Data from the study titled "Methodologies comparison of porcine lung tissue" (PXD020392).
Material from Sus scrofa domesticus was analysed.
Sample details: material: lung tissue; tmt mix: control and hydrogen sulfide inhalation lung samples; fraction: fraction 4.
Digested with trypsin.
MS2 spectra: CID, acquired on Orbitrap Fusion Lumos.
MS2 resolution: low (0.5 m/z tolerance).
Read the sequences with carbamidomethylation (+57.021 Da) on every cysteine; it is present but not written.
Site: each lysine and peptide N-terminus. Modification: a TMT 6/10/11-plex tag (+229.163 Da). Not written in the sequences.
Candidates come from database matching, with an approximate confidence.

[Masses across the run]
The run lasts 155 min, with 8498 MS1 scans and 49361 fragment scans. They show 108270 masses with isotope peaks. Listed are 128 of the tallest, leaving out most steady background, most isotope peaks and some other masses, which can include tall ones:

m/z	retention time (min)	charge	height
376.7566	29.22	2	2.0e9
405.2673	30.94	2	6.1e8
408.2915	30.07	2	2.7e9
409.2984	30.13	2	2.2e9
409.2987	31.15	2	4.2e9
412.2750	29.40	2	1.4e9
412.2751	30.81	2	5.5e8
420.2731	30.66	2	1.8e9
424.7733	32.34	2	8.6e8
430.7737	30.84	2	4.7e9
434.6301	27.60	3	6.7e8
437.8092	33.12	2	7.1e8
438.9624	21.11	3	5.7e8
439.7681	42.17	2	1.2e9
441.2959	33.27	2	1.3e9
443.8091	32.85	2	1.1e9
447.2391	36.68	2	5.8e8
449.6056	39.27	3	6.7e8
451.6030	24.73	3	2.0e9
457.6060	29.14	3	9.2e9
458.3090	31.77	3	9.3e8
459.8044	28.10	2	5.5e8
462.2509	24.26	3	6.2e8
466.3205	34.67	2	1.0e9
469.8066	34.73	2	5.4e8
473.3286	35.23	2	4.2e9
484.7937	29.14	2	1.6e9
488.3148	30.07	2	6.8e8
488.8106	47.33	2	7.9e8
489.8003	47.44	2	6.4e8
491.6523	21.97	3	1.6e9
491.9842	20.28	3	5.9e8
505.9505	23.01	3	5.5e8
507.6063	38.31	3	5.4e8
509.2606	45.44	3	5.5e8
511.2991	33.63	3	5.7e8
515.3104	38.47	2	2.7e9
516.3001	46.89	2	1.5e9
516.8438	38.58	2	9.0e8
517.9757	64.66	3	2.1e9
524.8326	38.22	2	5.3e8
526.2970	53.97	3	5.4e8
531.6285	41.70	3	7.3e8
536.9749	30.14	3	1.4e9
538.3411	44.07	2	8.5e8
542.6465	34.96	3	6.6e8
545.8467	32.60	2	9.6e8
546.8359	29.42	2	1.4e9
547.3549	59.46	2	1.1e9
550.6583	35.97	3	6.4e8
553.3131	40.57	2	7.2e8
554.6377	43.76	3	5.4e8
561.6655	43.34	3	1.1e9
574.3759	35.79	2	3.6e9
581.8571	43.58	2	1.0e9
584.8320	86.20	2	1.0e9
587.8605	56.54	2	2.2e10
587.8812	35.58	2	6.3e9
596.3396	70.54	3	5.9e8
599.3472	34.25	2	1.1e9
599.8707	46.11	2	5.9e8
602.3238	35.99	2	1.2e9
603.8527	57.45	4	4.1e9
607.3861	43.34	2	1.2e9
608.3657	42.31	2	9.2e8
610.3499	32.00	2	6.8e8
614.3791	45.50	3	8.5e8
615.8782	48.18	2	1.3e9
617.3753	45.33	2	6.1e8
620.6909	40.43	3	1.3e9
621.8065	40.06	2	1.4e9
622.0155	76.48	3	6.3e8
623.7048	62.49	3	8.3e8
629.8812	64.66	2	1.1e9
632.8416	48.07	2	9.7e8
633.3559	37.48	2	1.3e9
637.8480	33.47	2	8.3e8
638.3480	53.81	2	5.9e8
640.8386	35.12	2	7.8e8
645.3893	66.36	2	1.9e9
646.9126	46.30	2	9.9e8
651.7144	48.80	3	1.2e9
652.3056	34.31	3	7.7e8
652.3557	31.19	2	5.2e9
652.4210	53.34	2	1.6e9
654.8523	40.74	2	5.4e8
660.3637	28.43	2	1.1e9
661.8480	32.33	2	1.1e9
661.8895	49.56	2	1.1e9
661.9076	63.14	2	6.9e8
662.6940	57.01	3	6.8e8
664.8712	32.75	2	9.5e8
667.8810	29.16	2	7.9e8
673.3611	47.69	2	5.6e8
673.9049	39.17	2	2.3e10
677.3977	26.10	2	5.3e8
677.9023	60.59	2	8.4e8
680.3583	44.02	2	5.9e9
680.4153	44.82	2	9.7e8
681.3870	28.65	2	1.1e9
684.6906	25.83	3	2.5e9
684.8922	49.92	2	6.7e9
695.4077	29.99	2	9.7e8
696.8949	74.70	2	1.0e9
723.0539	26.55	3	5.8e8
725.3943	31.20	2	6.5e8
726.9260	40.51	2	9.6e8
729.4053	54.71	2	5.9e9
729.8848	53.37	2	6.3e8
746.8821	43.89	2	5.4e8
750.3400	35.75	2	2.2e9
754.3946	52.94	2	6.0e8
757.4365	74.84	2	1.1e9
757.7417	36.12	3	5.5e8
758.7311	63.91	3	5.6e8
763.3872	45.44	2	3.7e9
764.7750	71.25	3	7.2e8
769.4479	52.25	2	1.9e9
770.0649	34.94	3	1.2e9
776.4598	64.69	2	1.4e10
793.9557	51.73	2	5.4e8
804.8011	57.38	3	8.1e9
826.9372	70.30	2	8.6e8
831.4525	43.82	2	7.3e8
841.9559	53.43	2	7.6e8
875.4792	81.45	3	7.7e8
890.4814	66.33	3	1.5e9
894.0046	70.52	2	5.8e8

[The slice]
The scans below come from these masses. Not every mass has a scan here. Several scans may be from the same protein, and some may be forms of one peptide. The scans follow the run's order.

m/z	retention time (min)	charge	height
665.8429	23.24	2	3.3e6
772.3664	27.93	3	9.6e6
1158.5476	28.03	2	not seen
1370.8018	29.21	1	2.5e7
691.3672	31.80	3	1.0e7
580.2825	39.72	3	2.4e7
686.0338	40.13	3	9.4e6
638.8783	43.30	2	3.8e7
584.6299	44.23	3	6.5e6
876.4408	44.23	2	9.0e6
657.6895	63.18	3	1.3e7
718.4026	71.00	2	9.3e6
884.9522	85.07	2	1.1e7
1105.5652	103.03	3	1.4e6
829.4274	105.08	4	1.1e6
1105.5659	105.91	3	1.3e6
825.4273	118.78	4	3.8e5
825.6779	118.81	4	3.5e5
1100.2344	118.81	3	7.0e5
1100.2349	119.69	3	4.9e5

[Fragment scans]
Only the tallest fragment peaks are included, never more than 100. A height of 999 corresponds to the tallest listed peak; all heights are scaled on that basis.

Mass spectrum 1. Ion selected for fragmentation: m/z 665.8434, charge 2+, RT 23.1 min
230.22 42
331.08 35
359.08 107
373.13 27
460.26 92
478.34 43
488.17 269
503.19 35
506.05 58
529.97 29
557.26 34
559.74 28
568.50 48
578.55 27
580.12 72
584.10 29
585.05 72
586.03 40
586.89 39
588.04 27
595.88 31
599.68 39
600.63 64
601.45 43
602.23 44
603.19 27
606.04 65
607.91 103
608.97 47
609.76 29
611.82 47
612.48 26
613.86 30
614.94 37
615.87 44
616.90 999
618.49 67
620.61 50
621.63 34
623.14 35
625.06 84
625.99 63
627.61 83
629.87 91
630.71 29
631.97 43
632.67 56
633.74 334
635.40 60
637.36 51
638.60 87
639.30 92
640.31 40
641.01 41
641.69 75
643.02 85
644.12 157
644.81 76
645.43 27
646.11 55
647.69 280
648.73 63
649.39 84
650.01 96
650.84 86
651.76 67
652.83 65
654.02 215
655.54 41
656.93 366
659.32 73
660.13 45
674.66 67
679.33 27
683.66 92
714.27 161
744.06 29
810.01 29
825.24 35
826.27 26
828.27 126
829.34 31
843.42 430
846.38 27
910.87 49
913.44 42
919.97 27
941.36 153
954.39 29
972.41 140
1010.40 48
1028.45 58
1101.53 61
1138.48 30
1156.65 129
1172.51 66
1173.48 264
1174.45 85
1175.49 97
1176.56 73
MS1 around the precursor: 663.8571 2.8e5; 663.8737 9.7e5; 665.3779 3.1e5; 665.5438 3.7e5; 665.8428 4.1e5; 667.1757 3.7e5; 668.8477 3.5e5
Rank 1: EEPENISQR - 99%
Protein: Spectrin alpha chain, erythrocytic 1 (SPTA1, A0A8D1I5R7)
Peak assignments: {"503.19": "y_4", "843.42": "y_7 +PEN", "972.41": "y_8 +E", "359.08": "b_1 +E", "488.17": "b_2 +E", "714.27": "b_4 +PE", "828.27": "b_5 +N", "941.36": "b_6 +I", "1028.45": "b_7 +S", "373.13": "y_3-NH3", "954.39": "y_8-H2O", "1010.40": "b_7-H2O", "1138.48": "b_8-H2O", "331.08": "a_1", "460.26": "a_2", "557.26": "a_3", "913.44": "a_6", "656.93": "prec-H2O^2+", "829.34": "b_5 isotope"}

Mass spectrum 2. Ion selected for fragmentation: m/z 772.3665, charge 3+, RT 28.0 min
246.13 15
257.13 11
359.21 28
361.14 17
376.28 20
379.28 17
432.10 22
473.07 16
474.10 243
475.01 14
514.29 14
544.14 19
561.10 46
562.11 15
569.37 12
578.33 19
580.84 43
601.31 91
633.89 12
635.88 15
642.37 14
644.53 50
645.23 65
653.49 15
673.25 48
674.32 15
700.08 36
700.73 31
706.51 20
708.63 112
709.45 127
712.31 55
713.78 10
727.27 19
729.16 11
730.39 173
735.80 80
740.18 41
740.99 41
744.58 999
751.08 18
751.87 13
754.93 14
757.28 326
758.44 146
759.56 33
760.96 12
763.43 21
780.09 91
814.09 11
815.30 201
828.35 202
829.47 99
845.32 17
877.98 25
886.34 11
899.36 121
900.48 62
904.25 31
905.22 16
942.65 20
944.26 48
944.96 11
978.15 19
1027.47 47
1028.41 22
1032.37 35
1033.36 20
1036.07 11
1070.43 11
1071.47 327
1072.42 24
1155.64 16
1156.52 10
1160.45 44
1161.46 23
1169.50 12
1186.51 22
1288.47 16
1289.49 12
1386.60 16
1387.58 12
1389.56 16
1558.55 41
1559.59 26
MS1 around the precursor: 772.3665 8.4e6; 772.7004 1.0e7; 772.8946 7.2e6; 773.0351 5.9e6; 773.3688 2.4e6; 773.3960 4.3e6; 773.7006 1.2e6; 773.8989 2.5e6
Rank 1: DQAEACQQQQAAPVEADAR - 99%
Protein: Spectrin alpha chain, erythrocytic 1 (SPTA1, A0A8D1I5R7)
Peak assignments: {"432.10": "y_4", "561.10": "y_5 +E", "757.28": "y_7 +PV", "828.35": "y_8 +A", "899.36": "y_9 +A", "1027.47": "y_10 +Q", "706.51": "y_13^2+ +QQQ", "673.25": "b_4", "904.25": "b_6 +AC", "1032.37": "b_7 +Q", "1160.45": "b_8 +Q", "1288.47": "b_9 +Q", "708.63": "b_10^2+ +Q", "744.58": "b_11^2+ +A", "1558.55": "b_12 +A", "780.09": "b_12^2+", "1071.47": "b_18^2+", "562.11": "y_5 isotope", "674.32": "b_4 isotope", "758.44": "y_7 isotope", "829.47": "y_8 isotope", "900.48": "y_9 isotope", "905.22": "b_6 isotope", "1028.41": "y_10 isotope", "1033.36": "b_7 isotope", "1161.46": "b_8 isotope", "1289.49": "b_9 isotope", "1559.59": "b_12 isotope"}

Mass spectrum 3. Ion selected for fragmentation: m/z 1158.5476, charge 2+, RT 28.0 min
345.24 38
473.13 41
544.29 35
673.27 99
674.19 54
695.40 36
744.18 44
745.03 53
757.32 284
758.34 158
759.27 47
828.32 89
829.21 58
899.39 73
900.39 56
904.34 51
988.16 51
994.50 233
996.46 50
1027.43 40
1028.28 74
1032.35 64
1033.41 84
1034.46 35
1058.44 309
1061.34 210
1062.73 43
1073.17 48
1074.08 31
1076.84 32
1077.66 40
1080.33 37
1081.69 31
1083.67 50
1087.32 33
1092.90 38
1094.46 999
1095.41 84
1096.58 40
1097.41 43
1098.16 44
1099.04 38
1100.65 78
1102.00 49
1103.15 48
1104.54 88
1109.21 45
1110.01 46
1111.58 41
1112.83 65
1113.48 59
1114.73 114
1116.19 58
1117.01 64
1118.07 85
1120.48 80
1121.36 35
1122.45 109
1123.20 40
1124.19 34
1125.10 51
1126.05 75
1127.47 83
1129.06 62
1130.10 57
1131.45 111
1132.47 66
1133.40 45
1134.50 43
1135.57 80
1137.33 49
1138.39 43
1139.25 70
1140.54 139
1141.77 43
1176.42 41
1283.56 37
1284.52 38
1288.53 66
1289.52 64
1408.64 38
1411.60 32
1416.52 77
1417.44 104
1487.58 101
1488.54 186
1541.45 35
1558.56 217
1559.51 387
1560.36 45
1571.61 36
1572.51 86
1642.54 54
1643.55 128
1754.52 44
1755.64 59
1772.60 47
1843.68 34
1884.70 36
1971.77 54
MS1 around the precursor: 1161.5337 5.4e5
Rank 1: DQAEACQQQQAAPVEADAR at M+1 - 90%
Protein: Spectrin alpha chain, erythrocytic 1 (SPTA1, A0A8D1I5R7)
Peak assignments: {"757.32": "y_7", "828.32": "y_8 +A", "899.39": "y_9 +A", "1027.43": "y_10 +Q", "1283.56": "y_12 +QQ", "1411.60": "y_13 +Q", "1571.61": "y_14 +C", "345.24": "b_1 +D", "473.13": "b_2 +Q", "544.29": "b_3 +A", "673.27": "b_4 +E", "904.34": "b_6 +AC", "1032.35": "b_7 +Q", "1288.53": "b_9 +QQ", "1416.52": "b_10 +Q", "1487.58": "b_11 +A", "1558.56": "b_12 +A", "674.19": "b_4 isotope", "758.34": "y_7 isotope", "829.21": "y_8 isotope", "1289.52": "b_9 isotope"}

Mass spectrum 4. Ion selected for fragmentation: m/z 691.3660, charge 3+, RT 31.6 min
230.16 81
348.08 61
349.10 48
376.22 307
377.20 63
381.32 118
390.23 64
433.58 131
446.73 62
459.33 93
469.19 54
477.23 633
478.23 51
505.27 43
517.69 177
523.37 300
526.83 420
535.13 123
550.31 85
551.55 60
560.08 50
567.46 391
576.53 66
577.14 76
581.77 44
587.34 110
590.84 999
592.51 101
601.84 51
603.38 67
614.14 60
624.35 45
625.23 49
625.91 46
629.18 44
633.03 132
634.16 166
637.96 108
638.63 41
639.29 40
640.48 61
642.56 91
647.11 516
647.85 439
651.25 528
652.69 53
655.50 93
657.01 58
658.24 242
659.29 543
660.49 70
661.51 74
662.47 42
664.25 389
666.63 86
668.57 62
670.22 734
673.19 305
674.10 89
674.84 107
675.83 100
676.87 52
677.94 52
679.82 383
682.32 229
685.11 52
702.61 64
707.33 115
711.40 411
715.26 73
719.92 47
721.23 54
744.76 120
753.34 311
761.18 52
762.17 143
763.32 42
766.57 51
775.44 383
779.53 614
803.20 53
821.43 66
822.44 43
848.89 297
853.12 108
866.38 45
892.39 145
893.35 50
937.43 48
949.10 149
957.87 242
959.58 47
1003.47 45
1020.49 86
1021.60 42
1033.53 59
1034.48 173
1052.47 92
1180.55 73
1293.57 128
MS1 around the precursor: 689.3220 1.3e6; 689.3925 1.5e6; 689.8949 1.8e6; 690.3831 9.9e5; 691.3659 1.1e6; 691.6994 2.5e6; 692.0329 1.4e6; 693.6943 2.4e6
Rank 1: LSHPSDADQIQQM[Oxidation]K - 99%
Protein: Spectrin alpha chain, erythrocytic 1 (SPTA1, A0A8D1I5R7)
Peak assignments: {"376.22": "y_1 +K", "523.37": "y_2 +M[Oxidation]", "651.25": "y_3 +Q", "779.53": "y_4 +Q", "892.39": "y_5 +I", "1020.49": "y_6 +Q", "661.51": "y_9^2+ +DAD", "753.34": "y_11^2+ +PS", "567.46": "b_3 +LSH", "664.25": "b_4 +P", "866.38": "b_6 +SD", "433.58": "b_6^2+", "937.43": "b_7 +A", "1052.47": "b_8 +D", "526.83": "b_8^2+", "1180.55": "b_9 +Q", "590.84": "b_9^2+", "1293.57": "b_10 +I", "647.11": "b_10^2+", "711.40": "b_11^2+ +Q", "775.44": "b_12^2+ +Q", "848.89": "b_13^2+ +M[Oxidation]", "505.27": "y_2-H2O", "1034.48": "b_8-H2O", "377.20": "y_1 isotope", "893.35": "y_5 isotope", "1021.60": "y_6 isotope"}

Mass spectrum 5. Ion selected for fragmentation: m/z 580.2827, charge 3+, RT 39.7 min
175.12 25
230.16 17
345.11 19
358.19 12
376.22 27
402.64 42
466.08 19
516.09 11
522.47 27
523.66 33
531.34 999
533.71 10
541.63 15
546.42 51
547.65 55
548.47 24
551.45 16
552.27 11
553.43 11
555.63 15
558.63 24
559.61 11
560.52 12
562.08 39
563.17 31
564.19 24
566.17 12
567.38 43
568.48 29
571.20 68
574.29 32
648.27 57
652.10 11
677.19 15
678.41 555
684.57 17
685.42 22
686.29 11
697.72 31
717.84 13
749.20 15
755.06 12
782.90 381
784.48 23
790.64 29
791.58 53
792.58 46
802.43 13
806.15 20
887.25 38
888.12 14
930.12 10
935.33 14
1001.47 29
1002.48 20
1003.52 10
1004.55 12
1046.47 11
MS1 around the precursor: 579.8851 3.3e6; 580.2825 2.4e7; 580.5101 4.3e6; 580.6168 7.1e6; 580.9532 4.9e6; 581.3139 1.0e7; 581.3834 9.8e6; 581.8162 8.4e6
Rank 1: DAFDAGERPNFDR - 99%
Protein: Rho GTPase activating protein 25 (ARHGAP25, A0A8D1HQW1)
Peak assignments: {"175.12": "y_1 +R", "648.27": "y_5", "402.64": "y_6^2+ +R", "531.34": "y_9^2+ +AGE", "697.72": "y_12^2+ +AFD", "678.41": "b_4", "546.42": "b_8^2+", "782.90": "b_12^2+"}

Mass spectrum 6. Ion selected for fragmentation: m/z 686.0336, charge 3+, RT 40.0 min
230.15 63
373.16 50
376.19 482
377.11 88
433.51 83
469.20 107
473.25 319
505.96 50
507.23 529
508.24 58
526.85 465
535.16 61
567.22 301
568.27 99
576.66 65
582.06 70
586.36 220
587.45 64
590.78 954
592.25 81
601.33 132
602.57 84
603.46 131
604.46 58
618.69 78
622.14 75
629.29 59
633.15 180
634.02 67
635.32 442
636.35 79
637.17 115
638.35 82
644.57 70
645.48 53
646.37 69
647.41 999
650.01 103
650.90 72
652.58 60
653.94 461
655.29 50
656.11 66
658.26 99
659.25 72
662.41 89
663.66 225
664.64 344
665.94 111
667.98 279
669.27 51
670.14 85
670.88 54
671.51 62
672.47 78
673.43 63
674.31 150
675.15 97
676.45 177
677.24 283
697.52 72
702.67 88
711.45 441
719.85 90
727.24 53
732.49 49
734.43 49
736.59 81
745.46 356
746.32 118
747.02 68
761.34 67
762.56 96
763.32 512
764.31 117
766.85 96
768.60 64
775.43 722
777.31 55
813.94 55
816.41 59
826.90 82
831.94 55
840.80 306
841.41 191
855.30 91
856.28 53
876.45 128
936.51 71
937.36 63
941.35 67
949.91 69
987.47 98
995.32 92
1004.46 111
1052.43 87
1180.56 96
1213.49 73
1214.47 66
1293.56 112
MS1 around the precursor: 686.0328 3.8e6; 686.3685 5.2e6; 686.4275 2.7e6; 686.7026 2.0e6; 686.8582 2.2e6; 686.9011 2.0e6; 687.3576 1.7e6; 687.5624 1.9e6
Against scan 4, this peptide measures about 16.00 Da lighter. The peaks in common include that scan's b_8^2+, b_9, b_9^2+, b_10, b_10^2+, b_11^2+, b_12^2+ and y_1. Moved by the same mass, divided by the ion's charge: that scan's b_13^2+ to 840.80, y_2 to 507.23, y_3 to 635.32, y_4 to 763.32, y_5 to 876.45.
Rank 1: LSHPSDADQIQQMK - 99%
Protein: Spectrin alpha chain, erythrocytic 1 (SPTA1, A0A8D1I5R7)
Peak assignments: {"376.19": "y_1 +K", "507.23": "y_2 +M", "635.32": "y_3 +Q", "763.32": "y_4 +Q", "876.45": "y_5 +I", "1004.46": "y_6 +Q", "745.46": "y_11^2+", "813.94": "y_12^2+ +H", "567.22": "b_3 +LSH", "469.20": "b_7^2+", "1052.43": "b_8 +D", "526.85": "b_8^2+", "1180.56": "b_9 +Q", "590.78": "b_9^2+", "1293.56": "b_10 +I", "647.41": "b_10^2+", "711.45": "b_11^2+ +Q", "775.43": "b_12^2+ +Q", "840.80": "b_13^2+ +M", "987.47": "y_6-NH3", "646.37": "b_4-H2O", "766.85": "b_12-NH3^2+ or b_12-H2O^2+", "377.11": "y_1 isotope", "508.24": "y_2 isotope", "568.27": "b_3 isotope", "764.31": "y_4 isotope"}

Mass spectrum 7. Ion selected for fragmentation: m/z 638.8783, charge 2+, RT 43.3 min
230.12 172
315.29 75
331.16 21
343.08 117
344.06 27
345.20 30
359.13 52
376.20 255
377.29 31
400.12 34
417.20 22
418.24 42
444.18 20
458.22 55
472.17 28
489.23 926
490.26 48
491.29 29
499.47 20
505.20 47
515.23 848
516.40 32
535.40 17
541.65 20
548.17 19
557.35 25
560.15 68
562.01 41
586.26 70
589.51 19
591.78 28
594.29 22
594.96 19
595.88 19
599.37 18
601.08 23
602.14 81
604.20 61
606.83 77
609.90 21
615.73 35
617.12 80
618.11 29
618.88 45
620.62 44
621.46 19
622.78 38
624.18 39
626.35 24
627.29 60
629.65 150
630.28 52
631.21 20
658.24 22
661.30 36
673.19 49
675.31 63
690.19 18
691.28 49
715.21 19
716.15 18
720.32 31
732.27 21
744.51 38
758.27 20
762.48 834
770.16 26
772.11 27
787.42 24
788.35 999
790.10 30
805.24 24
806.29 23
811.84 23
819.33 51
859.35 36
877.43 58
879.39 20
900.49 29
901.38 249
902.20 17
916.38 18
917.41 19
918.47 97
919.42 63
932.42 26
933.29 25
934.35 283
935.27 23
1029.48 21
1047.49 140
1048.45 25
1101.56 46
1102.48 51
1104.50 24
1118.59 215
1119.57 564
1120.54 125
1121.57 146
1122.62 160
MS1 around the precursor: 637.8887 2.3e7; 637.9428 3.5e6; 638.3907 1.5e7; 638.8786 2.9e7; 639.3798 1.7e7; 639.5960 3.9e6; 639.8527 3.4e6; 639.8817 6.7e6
Rank 1: LGDSADLK - 99%
Protein: Spectrin alpha chain, erythrocytic 1 (SPTA1, A0A8D1I5R7)
Peak assignments: {"376.20": "y_1 +K", "489.23": "y_2 +L", "604.20": "y_3 +D", "675.31": "y_4 +A", "762.48": "y_5 +S", "877.43": "y_6 +D", "934.35": "y_7 +G", "343.08": "b_1 +L", "400.12": "b_2 +G", "515.23": "b_3 +D", "602.14": "b_4 +S", "673.19": "b_5 +A", "788.35": "b_6 +D", "901.38": "b_7 +L", "359.13": "y_1-NH3", "586.26": "y_3-H2O", "859.35": "y_6-H2O", "916.38": "y_7-H2O", "629.65": "prec-H2O^2+", "377.29": "y_1 isotope", "490.26": "y_2 isotope", "516.40": "b_3 isotope", "902.20": "b_7 isotope", "935.27": "y_7 isotope"}

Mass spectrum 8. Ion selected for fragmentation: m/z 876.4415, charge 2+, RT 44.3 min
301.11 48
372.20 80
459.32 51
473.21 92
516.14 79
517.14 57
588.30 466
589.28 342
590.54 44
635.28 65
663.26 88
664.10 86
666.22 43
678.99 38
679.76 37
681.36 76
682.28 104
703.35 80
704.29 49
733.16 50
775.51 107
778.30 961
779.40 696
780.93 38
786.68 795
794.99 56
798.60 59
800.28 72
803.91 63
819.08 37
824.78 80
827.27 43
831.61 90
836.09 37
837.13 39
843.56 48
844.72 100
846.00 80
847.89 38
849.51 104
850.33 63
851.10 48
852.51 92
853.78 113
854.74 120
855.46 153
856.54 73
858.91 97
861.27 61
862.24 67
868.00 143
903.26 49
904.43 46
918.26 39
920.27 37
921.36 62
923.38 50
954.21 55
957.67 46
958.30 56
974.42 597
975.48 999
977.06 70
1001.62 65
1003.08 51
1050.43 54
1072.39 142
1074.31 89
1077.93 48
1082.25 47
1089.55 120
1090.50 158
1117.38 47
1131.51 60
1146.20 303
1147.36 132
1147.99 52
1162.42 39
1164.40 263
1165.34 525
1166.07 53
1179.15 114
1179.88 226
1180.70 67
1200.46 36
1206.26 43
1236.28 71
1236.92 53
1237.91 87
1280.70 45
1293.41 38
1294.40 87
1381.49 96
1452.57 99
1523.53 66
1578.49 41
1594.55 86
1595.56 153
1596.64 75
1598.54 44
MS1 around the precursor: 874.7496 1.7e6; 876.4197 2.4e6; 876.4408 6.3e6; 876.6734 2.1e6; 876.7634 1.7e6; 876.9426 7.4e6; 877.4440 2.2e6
Rank 1: AASGFN[Deamidated]AAEDAQTLR - 99%
Protein: Annexin A4 (ANXA4, P08132)
Peak assignments: {"588.30": "y_5", "703.35": "y_6 +D", "974.42": "y_9 +AAE", "1089.55": "y_10 +N[Deamidated]", "301.11": "b_1 +A", "372.20": "b_2 +A", "459.32": "b_3 +S", "516.14": "b_4 +G", "663.26": "b_5 +F", "778.30": "b_6 +N[Deamidated]", "849.51": "b_7 +A", "920.27": "b_8 +A", "1164.40": "b_10 +ED", "1072.39": "y_10-NH3", "635.28": "a_5", "850.33": "b_7 isotope"}

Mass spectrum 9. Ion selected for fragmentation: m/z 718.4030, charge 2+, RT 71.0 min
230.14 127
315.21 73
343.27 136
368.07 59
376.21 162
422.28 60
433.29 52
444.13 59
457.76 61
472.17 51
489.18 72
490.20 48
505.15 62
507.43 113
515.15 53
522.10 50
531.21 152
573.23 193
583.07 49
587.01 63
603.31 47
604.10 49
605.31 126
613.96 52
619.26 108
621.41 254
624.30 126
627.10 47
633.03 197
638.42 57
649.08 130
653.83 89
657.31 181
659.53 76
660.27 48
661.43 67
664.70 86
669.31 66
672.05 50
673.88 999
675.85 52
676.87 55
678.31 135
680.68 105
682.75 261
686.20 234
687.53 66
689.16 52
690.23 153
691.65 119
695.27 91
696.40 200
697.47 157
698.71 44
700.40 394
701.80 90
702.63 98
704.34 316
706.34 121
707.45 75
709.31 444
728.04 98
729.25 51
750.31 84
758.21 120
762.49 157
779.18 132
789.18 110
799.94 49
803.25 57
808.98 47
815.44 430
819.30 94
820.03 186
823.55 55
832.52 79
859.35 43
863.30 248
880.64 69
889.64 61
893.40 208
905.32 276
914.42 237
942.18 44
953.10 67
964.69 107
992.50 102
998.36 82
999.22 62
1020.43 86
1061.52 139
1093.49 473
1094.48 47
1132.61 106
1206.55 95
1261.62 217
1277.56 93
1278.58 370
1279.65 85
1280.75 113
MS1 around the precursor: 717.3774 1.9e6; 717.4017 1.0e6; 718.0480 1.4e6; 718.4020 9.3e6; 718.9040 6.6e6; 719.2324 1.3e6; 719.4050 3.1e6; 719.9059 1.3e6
Rank 1: ITELEVFAER - 99%
Protein: a variant or close relative of Spectrin alpha chain, erythrocytic 1 (SPTA1, A0A8D1I5R7)
Peak assignments: {"522.10": "y_4", "750.31": "y_6 +EV", "863.30": "y_7 +L", "992.50": "y_8 +E", "1093.49": "y_9 +T", "343.27": "b_1 +I", "444.13": "b_2 +T", "573.23": "b_3 +E", "686.20": "b_4 +L", "815.44": "b_5 +E", "914.42": "b_6 +V", "1061.52": "b_7 +F", "1132.61": "b_8 +A", "1261.62": "b_9 +E", "505.15": "y_4-NH3", "603.31": "y_5-H2O", "315.21": "a_1", "709.31": "prec-H2O^2+", "1094.48": "y_9 isotope"}

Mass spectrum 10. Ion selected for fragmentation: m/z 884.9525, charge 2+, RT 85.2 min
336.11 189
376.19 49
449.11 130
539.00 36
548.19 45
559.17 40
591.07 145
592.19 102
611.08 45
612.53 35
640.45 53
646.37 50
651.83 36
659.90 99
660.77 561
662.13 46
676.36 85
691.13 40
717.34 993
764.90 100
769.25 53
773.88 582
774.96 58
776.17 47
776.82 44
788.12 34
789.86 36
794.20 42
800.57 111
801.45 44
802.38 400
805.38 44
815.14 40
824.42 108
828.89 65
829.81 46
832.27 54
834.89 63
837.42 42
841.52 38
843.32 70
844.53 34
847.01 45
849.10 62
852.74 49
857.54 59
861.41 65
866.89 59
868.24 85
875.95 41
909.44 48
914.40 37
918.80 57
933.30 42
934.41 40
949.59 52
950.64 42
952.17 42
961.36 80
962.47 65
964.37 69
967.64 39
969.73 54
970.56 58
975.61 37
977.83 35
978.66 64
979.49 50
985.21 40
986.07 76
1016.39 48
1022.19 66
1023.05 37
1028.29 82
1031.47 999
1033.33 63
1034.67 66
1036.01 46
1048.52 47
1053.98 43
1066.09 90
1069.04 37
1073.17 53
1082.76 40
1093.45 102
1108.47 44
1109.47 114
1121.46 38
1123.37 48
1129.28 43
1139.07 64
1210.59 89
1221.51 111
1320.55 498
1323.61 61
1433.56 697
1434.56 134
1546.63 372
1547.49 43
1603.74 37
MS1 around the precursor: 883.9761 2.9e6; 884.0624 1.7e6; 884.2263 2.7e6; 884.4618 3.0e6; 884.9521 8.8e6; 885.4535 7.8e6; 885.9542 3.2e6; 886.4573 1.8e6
Rank 1: SELSGNFEQVILGM[Oxidation] - 99%
Protein: Annexin A4 (ANXA4, P08132)
Peak assignments: {"336.11": "y_3 +LGM[Oxidation]", "449.11": "y_4 +I", "548.19": "y_5 +V", "676.36": "y_6 +Q", "805.38": "y_7 +E", "1123.37": "y_10 +GNF", "1210.59": "y_11 +S", "1323.61": "y_12 +L", "559.17": "b_3 +SEL", "646.37": "b_4 +S", "964.37": "b_7 +GNF", "1093.45": "b_8 +E", "1221.51": "b_9 +Q", "1320.55": "b_10 +V", "1433.56": "b_11 +I", "1546.63": "b_12 +L", "1603.74": "b_13 +G", "1434.56": "b_11 isotope", "1547.49": "b_12 isotope"}

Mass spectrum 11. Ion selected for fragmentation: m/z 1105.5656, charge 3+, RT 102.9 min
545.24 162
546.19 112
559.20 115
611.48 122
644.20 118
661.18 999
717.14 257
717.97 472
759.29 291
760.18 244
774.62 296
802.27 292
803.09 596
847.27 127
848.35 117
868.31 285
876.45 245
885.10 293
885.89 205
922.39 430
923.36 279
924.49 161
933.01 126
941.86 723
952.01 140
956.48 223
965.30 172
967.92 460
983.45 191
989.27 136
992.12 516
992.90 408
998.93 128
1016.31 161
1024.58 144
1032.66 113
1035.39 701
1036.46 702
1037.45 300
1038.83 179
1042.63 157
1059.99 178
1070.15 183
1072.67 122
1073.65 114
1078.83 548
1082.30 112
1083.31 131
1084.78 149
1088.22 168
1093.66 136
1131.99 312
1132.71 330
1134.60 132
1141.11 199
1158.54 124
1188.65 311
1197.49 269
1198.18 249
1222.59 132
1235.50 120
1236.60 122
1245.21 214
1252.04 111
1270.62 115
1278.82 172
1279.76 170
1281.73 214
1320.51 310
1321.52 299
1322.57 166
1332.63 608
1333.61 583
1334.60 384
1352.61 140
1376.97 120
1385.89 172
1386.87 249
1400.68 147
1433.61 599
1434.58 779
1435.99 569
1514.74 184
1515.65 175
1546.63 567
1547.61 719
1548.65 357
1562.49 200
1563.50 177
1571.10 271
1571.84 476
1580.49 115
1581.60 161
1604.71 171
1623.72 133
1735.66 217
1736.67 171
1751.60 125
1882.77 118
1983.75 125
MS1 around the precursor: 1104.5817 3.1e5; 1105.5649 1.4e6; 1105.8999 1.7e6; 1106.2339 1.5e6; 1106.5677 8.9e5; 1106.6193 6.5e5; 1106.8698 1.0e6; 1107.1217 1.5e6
Compared with scan 10, this peptide measures about 1545.78 Da heavier. Shared peaks include that scan's b_3, b_10 and b_12.
Rank 1: SELSGNFEQVILGM[Oxidation]MTPTVLYDVQELR - 50% or SELSGNFEQVILGMM[Oxidation]TPTVLYDVQELR - 45%
The doubt is over which residue is modified.
Protein: Annexin A4 (ANXA4, P08132)
Peak assignments, assuming the first: {"545.24": "y_4", "644.20": "y_5 +V", "759.29": "y_6 +D", "922.39": "y_7 +Y", "1035.39": "y_8 +L", "1134.60": "y_9 +V", "1235.50": "y_10 +T", "1332.63": "y_11 +P", "885.10": "y_15^2+", "559.20": "b_3 +SEL", "1320.51": "b_10", "1546.63": "b_12 +IL", "802.27": "b_13^2+ +G", "992.12": "b_16^2+ +M[Oxidation]MT", "1197.49": "b_20^2+", "1278.82": "b_21^2+ +Y", "1385.89": "b_23^2+ +DV", "941.86": "y_16^2+ or b_15^2+", "1433.61": "y_12 or b_11", "923.36": "y_7 isotope", "1321.52": "b_10 isotope", "1333.61": "y_11 isotope"}

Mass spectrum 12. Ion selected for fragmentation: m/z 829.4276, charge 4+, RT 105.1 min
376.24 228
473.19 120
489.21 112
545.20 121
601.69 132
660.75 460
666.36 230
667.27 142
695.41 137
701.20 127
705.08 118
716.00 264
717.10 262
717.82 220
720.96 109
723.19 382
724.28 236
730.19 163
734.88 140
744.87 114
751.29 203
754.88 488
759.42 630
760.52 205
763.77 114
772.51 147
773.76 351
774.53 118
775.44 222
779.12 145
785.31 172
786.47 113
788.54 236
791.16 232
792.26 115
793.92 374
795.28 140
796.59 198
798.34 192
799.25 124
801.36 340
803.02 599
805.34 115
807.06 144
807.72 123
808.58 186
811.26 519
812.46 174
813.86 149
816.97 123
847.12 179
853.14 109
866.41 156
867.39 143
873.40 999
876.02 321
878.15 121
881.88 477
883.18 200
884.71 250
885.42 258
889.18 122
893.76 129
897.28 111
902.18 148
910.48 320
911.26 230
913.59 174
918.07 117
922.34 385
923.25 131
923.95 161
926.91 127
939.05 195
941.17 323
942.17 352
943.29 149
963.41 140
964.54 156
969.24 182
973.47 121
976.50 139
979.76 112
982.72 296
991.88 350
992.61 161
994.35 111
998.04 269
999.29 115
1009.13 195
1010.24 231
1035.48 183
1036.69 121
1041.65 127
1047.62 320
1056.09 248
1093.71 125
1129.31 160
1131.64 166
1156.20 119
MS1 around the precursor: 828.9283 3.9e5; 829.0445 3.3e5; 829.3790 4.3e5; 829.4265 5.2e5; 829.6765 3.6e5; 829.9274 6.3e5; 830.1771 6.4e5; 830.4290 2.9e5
Rank 1: SELSGNFEQVILGM[Oxidation]MTPTVLYDVQELR - 70% or SELSGNFEQVILGMM[Oxidation]TPTVLYDVQELR - 30%
The doubt is over which residue is modified.
Protein: Annexin A4 (ANXA4, P08132)
Peak assignments, assuming the first: {"545.20": "y_4", "759.42": "y_6 +DV", "922.34": "y_7 +Y", "1035.48": "y_8 +L", "998.04": "y_17^2+", "1047.62": "y_18^2+ +V", "964.54": "b_7", "876.02": "b_14^2+", "991.88": "b_16^2+ +MT", "760.52": "y_6 isotope", "923.25": "y_7 isotope"}

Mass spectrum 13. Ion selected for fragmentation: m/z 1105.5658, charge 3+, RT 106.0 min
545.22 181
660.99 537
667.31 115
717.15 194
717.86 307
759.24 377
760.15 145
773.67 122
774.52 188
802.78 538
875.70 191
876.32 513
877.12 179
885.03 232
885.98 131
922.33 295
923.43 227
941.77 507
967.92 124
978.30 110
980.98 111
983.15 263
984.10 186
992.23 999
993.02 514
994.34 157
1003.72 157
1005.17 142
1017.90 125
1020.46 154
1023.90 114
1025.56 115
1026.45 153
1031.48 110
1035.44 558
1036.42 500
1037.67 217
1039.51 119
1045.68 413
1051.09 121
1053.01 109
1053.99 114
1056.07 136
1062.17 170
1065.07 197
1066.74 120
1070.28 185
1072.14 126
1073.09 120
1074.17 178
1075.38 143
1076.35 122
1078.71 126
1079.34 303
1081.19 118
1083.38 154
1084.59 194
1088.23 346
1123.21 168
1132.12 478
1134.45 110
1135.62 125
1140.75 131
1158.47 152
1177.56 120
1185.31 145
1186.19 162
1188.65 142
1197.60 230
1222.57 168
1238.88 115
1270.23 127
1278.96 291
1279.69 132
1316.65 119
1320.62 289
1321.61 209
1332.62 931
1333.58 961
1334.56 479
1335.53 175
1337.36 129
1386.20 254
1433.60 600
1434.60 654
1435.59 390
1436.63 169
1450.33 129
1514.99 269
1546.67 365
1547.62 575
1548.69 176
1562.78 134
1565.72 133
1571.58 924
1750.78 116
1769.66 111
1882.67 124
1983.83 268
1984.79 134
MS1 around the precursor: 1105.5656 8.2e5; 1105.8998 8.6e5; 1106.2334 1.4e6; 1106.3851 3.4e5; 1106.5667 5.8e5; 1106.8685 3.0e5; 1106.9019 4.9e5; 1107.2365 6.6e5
Rank 1: SELSGNFEQVILGM[Oxidation]MTPTVLYDVQELR - 70% or SELSGNFEQVILGMM[Oxidation]TPTVLYDVQELR - 25%
The doubt is over which residue is modified.
Protein: Annexin A4 (ANXA4, P08132)
Peak assignments, assuming the first: {"545.22": "y_4", "759.24": "y_6 +DV", "922.33": "y_7 +Y", "1035.44": "y_8 +L", "1134.45": "y_9 +V", "1332.62": "y_11 +PT", "885.03": "y_15^2+", "1320.62": "b_10", "1546.67": "b_12 +IL", "802.78": "b_13^2+ +G", "1750.78": "b_14 +M[Oxidation]", "876.32": "b_14^2+", "992.23": "b_16^2+ +MT", "1140.75": "b_19^2+ +PTV", "1031.48": "b_17-H2O^2+", "941.77": "y_16^2+ or b_15^2+", "1433.60": "y_12 or b_11", "760.15": "y_6 isotope", "1321.61": "b_10 isotope", "1333.58": "y_11 isotope"}

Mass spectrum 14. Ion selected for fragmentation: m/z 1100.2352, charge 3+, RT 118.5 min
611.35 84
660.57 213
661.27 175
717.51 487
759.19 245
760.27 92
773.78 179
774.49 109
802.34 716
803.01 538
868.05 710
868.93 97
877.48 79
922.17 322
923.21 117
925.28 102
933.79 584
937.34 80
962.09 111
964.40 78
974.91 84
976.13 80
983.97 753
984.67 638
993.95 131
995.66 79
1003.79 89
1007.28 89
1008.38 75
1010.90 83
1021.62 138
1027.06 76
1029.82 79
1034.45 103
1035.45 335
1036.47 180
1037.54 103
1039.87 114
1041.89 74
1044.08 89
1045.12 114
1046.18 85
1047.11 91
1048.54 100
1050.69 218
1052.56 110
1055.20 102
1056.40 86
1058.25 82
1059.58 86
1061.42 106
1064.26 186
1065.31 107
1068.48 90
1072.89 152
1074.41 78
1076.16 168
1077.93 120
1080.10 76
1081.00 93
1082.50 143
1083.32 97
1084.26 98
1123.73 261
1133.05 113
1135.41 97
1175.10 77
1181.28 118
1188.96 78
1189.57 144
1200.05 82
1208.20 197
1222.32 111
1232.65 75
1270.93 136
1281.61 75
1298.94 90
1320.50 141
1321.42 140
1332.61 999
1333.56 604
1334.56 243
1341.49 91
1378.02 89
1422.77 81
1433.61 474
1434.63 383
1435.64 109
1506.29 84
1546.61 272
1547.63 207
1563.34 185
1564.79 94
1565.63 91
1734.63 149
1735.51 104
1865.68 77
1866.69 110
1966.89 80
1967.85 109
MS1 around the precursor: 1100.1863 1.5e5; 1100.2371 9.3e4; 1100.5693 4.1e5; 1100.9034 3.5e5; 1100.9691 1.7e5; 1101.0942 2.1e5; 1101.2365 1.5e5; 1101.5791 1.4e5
Rank 1: SELSGNFEQVILGMMTPTVLYDVQELR - 90%
Protein: Annexin A4 (ANXA4, P08132)
Peak assignments: {"759.19": "y_6", "922.17": "y_7 +Y", "1035.45": "y_8 +L", "1332.61": "y_11 +PTV", "1564.79": "y_13 +MT", "964.40": "b_7", "1320.50": "b_10 +EQV", "802.34": "b_13^2+ +ILG", "868.05": "b_14^2+ +M", "1966.89": "b_16 +MT", "983.97": "b_16^2+", "1188.96": "b_20^2+", "1378.02": "b_23^2+ +YDV", "1506.29": "b_25^2+ +QE", "1232.65": "y_21-H2O^2+", "974.91": "b_16-H2O^2+", "717.51": "y_12^2+ or b_11^2+", "773.78": "y_13-H2O^2+ or b_12^2+", "933.79": "y_16^2+ or b_15^2+", "1433.61": "y_12 or b_11", "1546.61": "b_12 or y_13-H2O", "760.27": "y_6 isotope", "923.21": "y_7 isotope", "1036.47": "y_8 isotope", "1321.42": "b_10 isotope", "1333.56": "y_11 isotope", "1565.63": "y_13 isotope", "1967.85": "b_16 isotope"}

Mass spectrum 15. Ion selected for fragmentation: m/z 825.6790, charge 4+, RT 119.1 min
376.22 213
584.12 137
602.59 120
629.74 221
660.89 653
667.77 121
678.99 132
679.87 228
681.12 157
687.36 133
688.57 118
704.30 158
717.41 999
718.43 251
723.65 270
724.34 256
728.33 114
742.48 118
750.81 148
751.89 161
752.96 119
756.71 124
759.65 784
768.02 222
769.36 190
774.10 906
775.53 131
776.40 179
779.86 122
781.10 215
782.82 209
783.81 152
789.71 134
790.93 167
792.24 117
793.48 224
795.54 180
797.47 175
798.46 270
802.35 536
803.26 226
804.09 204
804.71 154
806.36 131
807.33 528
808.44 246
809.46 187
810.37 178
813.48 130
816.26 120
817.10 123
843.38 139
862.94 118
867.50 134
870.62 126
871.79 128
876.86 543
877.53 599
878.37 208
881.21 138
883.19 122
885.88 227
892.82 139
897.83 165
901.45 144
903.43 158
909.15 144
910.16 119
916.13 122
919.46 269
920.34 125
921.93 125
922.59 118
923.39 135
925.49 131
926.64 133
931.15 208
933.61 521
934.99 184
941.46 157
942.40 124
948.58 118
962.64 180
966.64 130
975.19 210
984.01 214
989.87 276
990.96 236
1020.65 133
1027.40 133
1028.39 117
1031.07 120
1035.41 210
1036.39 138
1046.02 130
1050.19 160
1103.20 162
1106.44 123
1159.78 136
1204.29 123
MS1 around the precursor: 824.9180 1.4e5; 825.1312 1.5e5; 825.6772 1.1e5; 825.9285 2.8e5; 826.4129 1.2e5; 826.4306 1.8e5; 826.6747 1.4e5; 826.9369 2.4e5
Rank 1: SELSGNFEQVILGMMTPTVLYDVQELR at M+1 - 85% or something else - 15%
Protein: Annexin A4 (ANXA4, P08132)
Peak assignments: {"759.65": "y_6", "922.59": "y_7 +Y", "1035.41": "y_8 +L", "876.86": "y_15^2+", "660.89": "b_10^2+", "802.35": "b_13^2+ +ILG", "984.01": "b_16^2+ +MMT", "717.41": "y_12^2+ or b_11^2+", "774.10": "b_12^2+ or y_13-H2O^2+", "933.61": "y_16^2+ or b_15^2+", "1036.39": "y_8 isotope"}

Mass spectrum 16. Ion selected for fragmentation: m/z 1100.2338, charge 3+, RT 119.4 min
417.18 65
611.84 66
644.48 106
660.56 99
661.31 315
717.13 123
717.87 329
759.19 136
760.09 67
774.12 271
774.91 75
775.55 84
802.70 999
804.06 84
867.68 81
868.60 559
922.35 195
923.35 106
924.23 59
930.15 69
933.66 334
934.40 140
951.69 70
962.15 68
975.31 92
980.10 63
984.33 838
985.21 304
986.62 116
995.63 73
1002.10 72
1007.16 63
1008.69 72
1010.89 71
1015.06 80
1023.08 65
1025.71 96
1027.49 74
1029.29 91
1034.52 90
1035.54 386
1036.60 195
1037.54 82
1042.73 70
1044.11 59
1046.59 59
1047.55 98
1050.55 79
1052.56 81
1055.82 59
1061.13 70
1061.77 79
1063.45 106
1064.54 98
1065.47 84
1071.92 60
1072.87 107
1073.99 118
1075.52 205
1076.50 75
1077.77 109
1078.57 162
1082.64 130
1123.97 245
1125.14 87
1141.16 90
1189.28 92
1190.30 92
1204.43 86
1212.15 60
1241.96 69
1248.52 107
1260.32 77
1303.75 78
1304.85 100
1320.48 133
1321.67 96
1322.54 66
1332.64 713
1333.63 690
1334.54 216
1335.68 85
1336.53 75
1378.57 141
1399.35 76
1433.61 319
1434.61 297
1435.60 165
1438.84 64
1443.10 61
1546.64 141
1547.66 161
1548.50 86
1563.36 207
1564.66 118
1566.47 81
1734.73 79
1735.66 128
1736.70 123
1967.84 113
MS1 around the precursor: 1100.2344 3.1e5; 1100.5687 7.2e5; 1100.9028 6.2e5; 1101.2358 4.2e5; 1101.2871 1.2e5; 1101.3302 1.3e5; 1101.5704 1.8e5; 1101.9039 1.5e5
The same precursor as scan 14. The peaks in common include scan 14's b_13^2+, b_16^2+, b_20^2+, y_6, y_7, y_8, y_11 and y_13.
Rank 1: SELSGNFEQVILGMMTPTVLYDVQELR - 90%
Protein: Annexin A4 (ANXA4, P08132)
Peak assignments: {"417.18": "y_3 +ELR", "759.19": "y_6 +DVQ", "922.35": "y_7 +Y", "1035.54": "y_8 +L", "1332.64": "y_11 +PTV", "1564.66": "y_13 +MT", "1320.48": "b_10", "802.70": "b_13^2+ +ILG", "984.33": "b_16^2+ +MMT", "1189.28": "b_20^2+", "1547.66": "y_13-NH3", "1075.52": "b_8-H2O", "1204.43": "b_9-NH3", "1073.99": "b_18-H2O^2+", "717.87": "y_12^2+ or b_11^2+", "933.66": "y_16^2+ or b_15^2+", "1433.61": "y_12 or b_11", "1546.64": "b_12 or y_13-H2O", "760.09": "y_6 isotope", "923.35": "y_7 isotope", "1036.60": "y_8 isotope", "1321.67": "b_10 isotope", "1333.63": "y_11 isotope", "1548.50": "y_13-NH3 isotope"}

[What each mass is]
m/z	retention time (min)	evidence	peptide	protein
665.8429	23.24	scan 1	EEPENISQR	SPTA1
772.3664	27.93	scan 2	DQAEACQQQQAAPVEADAR	SPTA1
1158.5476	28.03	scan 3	DQAEACQQQQAAPVEADAR at M+1	SPTA1
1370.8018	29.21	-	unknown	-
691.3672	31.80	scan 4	LSHPSDADQIQQM[Oxidation]K	SPTA1
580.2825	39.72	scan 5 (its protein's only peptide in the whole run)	DAFDAGERPNFDR	ARHGAP25 (rests on one peptide)
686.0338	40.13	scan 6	LSHPSDADQIQQMK	SPTA1
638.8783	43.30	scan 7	LGDSADLK	SPTA1
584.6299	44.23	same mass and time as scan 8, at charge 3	AASGFN[Deamidated]AAEDAQTLR	ANXA4
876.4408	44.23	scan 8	AASGFN[Deamidated]AAEDAQTLR	ANXA4
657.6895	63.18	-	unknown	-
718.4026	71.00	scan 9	ITELEVFAER	a variant or close relative of SPTA1
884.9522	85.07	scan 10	SELSGNFEQVILGM[Oxidation]	ANXA4
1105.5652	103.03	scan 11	SELSGNFEQVILGM[Oxidation]MTPTVLYDVQELR (site uncertain)	ANXA4
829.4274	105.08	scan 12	SELSGNFEQVILGM[Oxidation]MTPTVLYDVQELR (site uncertain)	ANXA4
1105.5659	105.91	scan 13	SELSGNFEQVILGM[Oxidation]MTPTVLYDVQELR (site uncertain)	ANXA4
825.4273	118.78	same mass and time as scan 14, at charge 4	SELSGNFEQVILGMMTPTVLYDVQELR	ANXA4
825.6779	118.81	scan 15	SELSGNFEQVILGMMTPTVLYDVQELR at M+1	ANXA4
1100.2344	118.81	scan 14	SELSGNFEQVILGMMTPTVLYDVQELR	ANXA4
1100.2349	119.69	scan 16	SELSGNFEQVILGMMTPTVLYDVQELR	ANXA4

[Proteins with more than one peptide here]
- Scans 1, 2, 3, 4, 6, 7 and 9: 5 peptides of Spectrin alpha chain, erythrocytic 1 (SPTA1, A0A8D1I5R7) or of its close relatives.
- Scans 8, 10, 11, 12, 13, 14, 15 and 16: 3 peptides of Annexin A4 (ANXA4, P08132). These scans cover residues 10-24 and 70-96 of its 319 residues.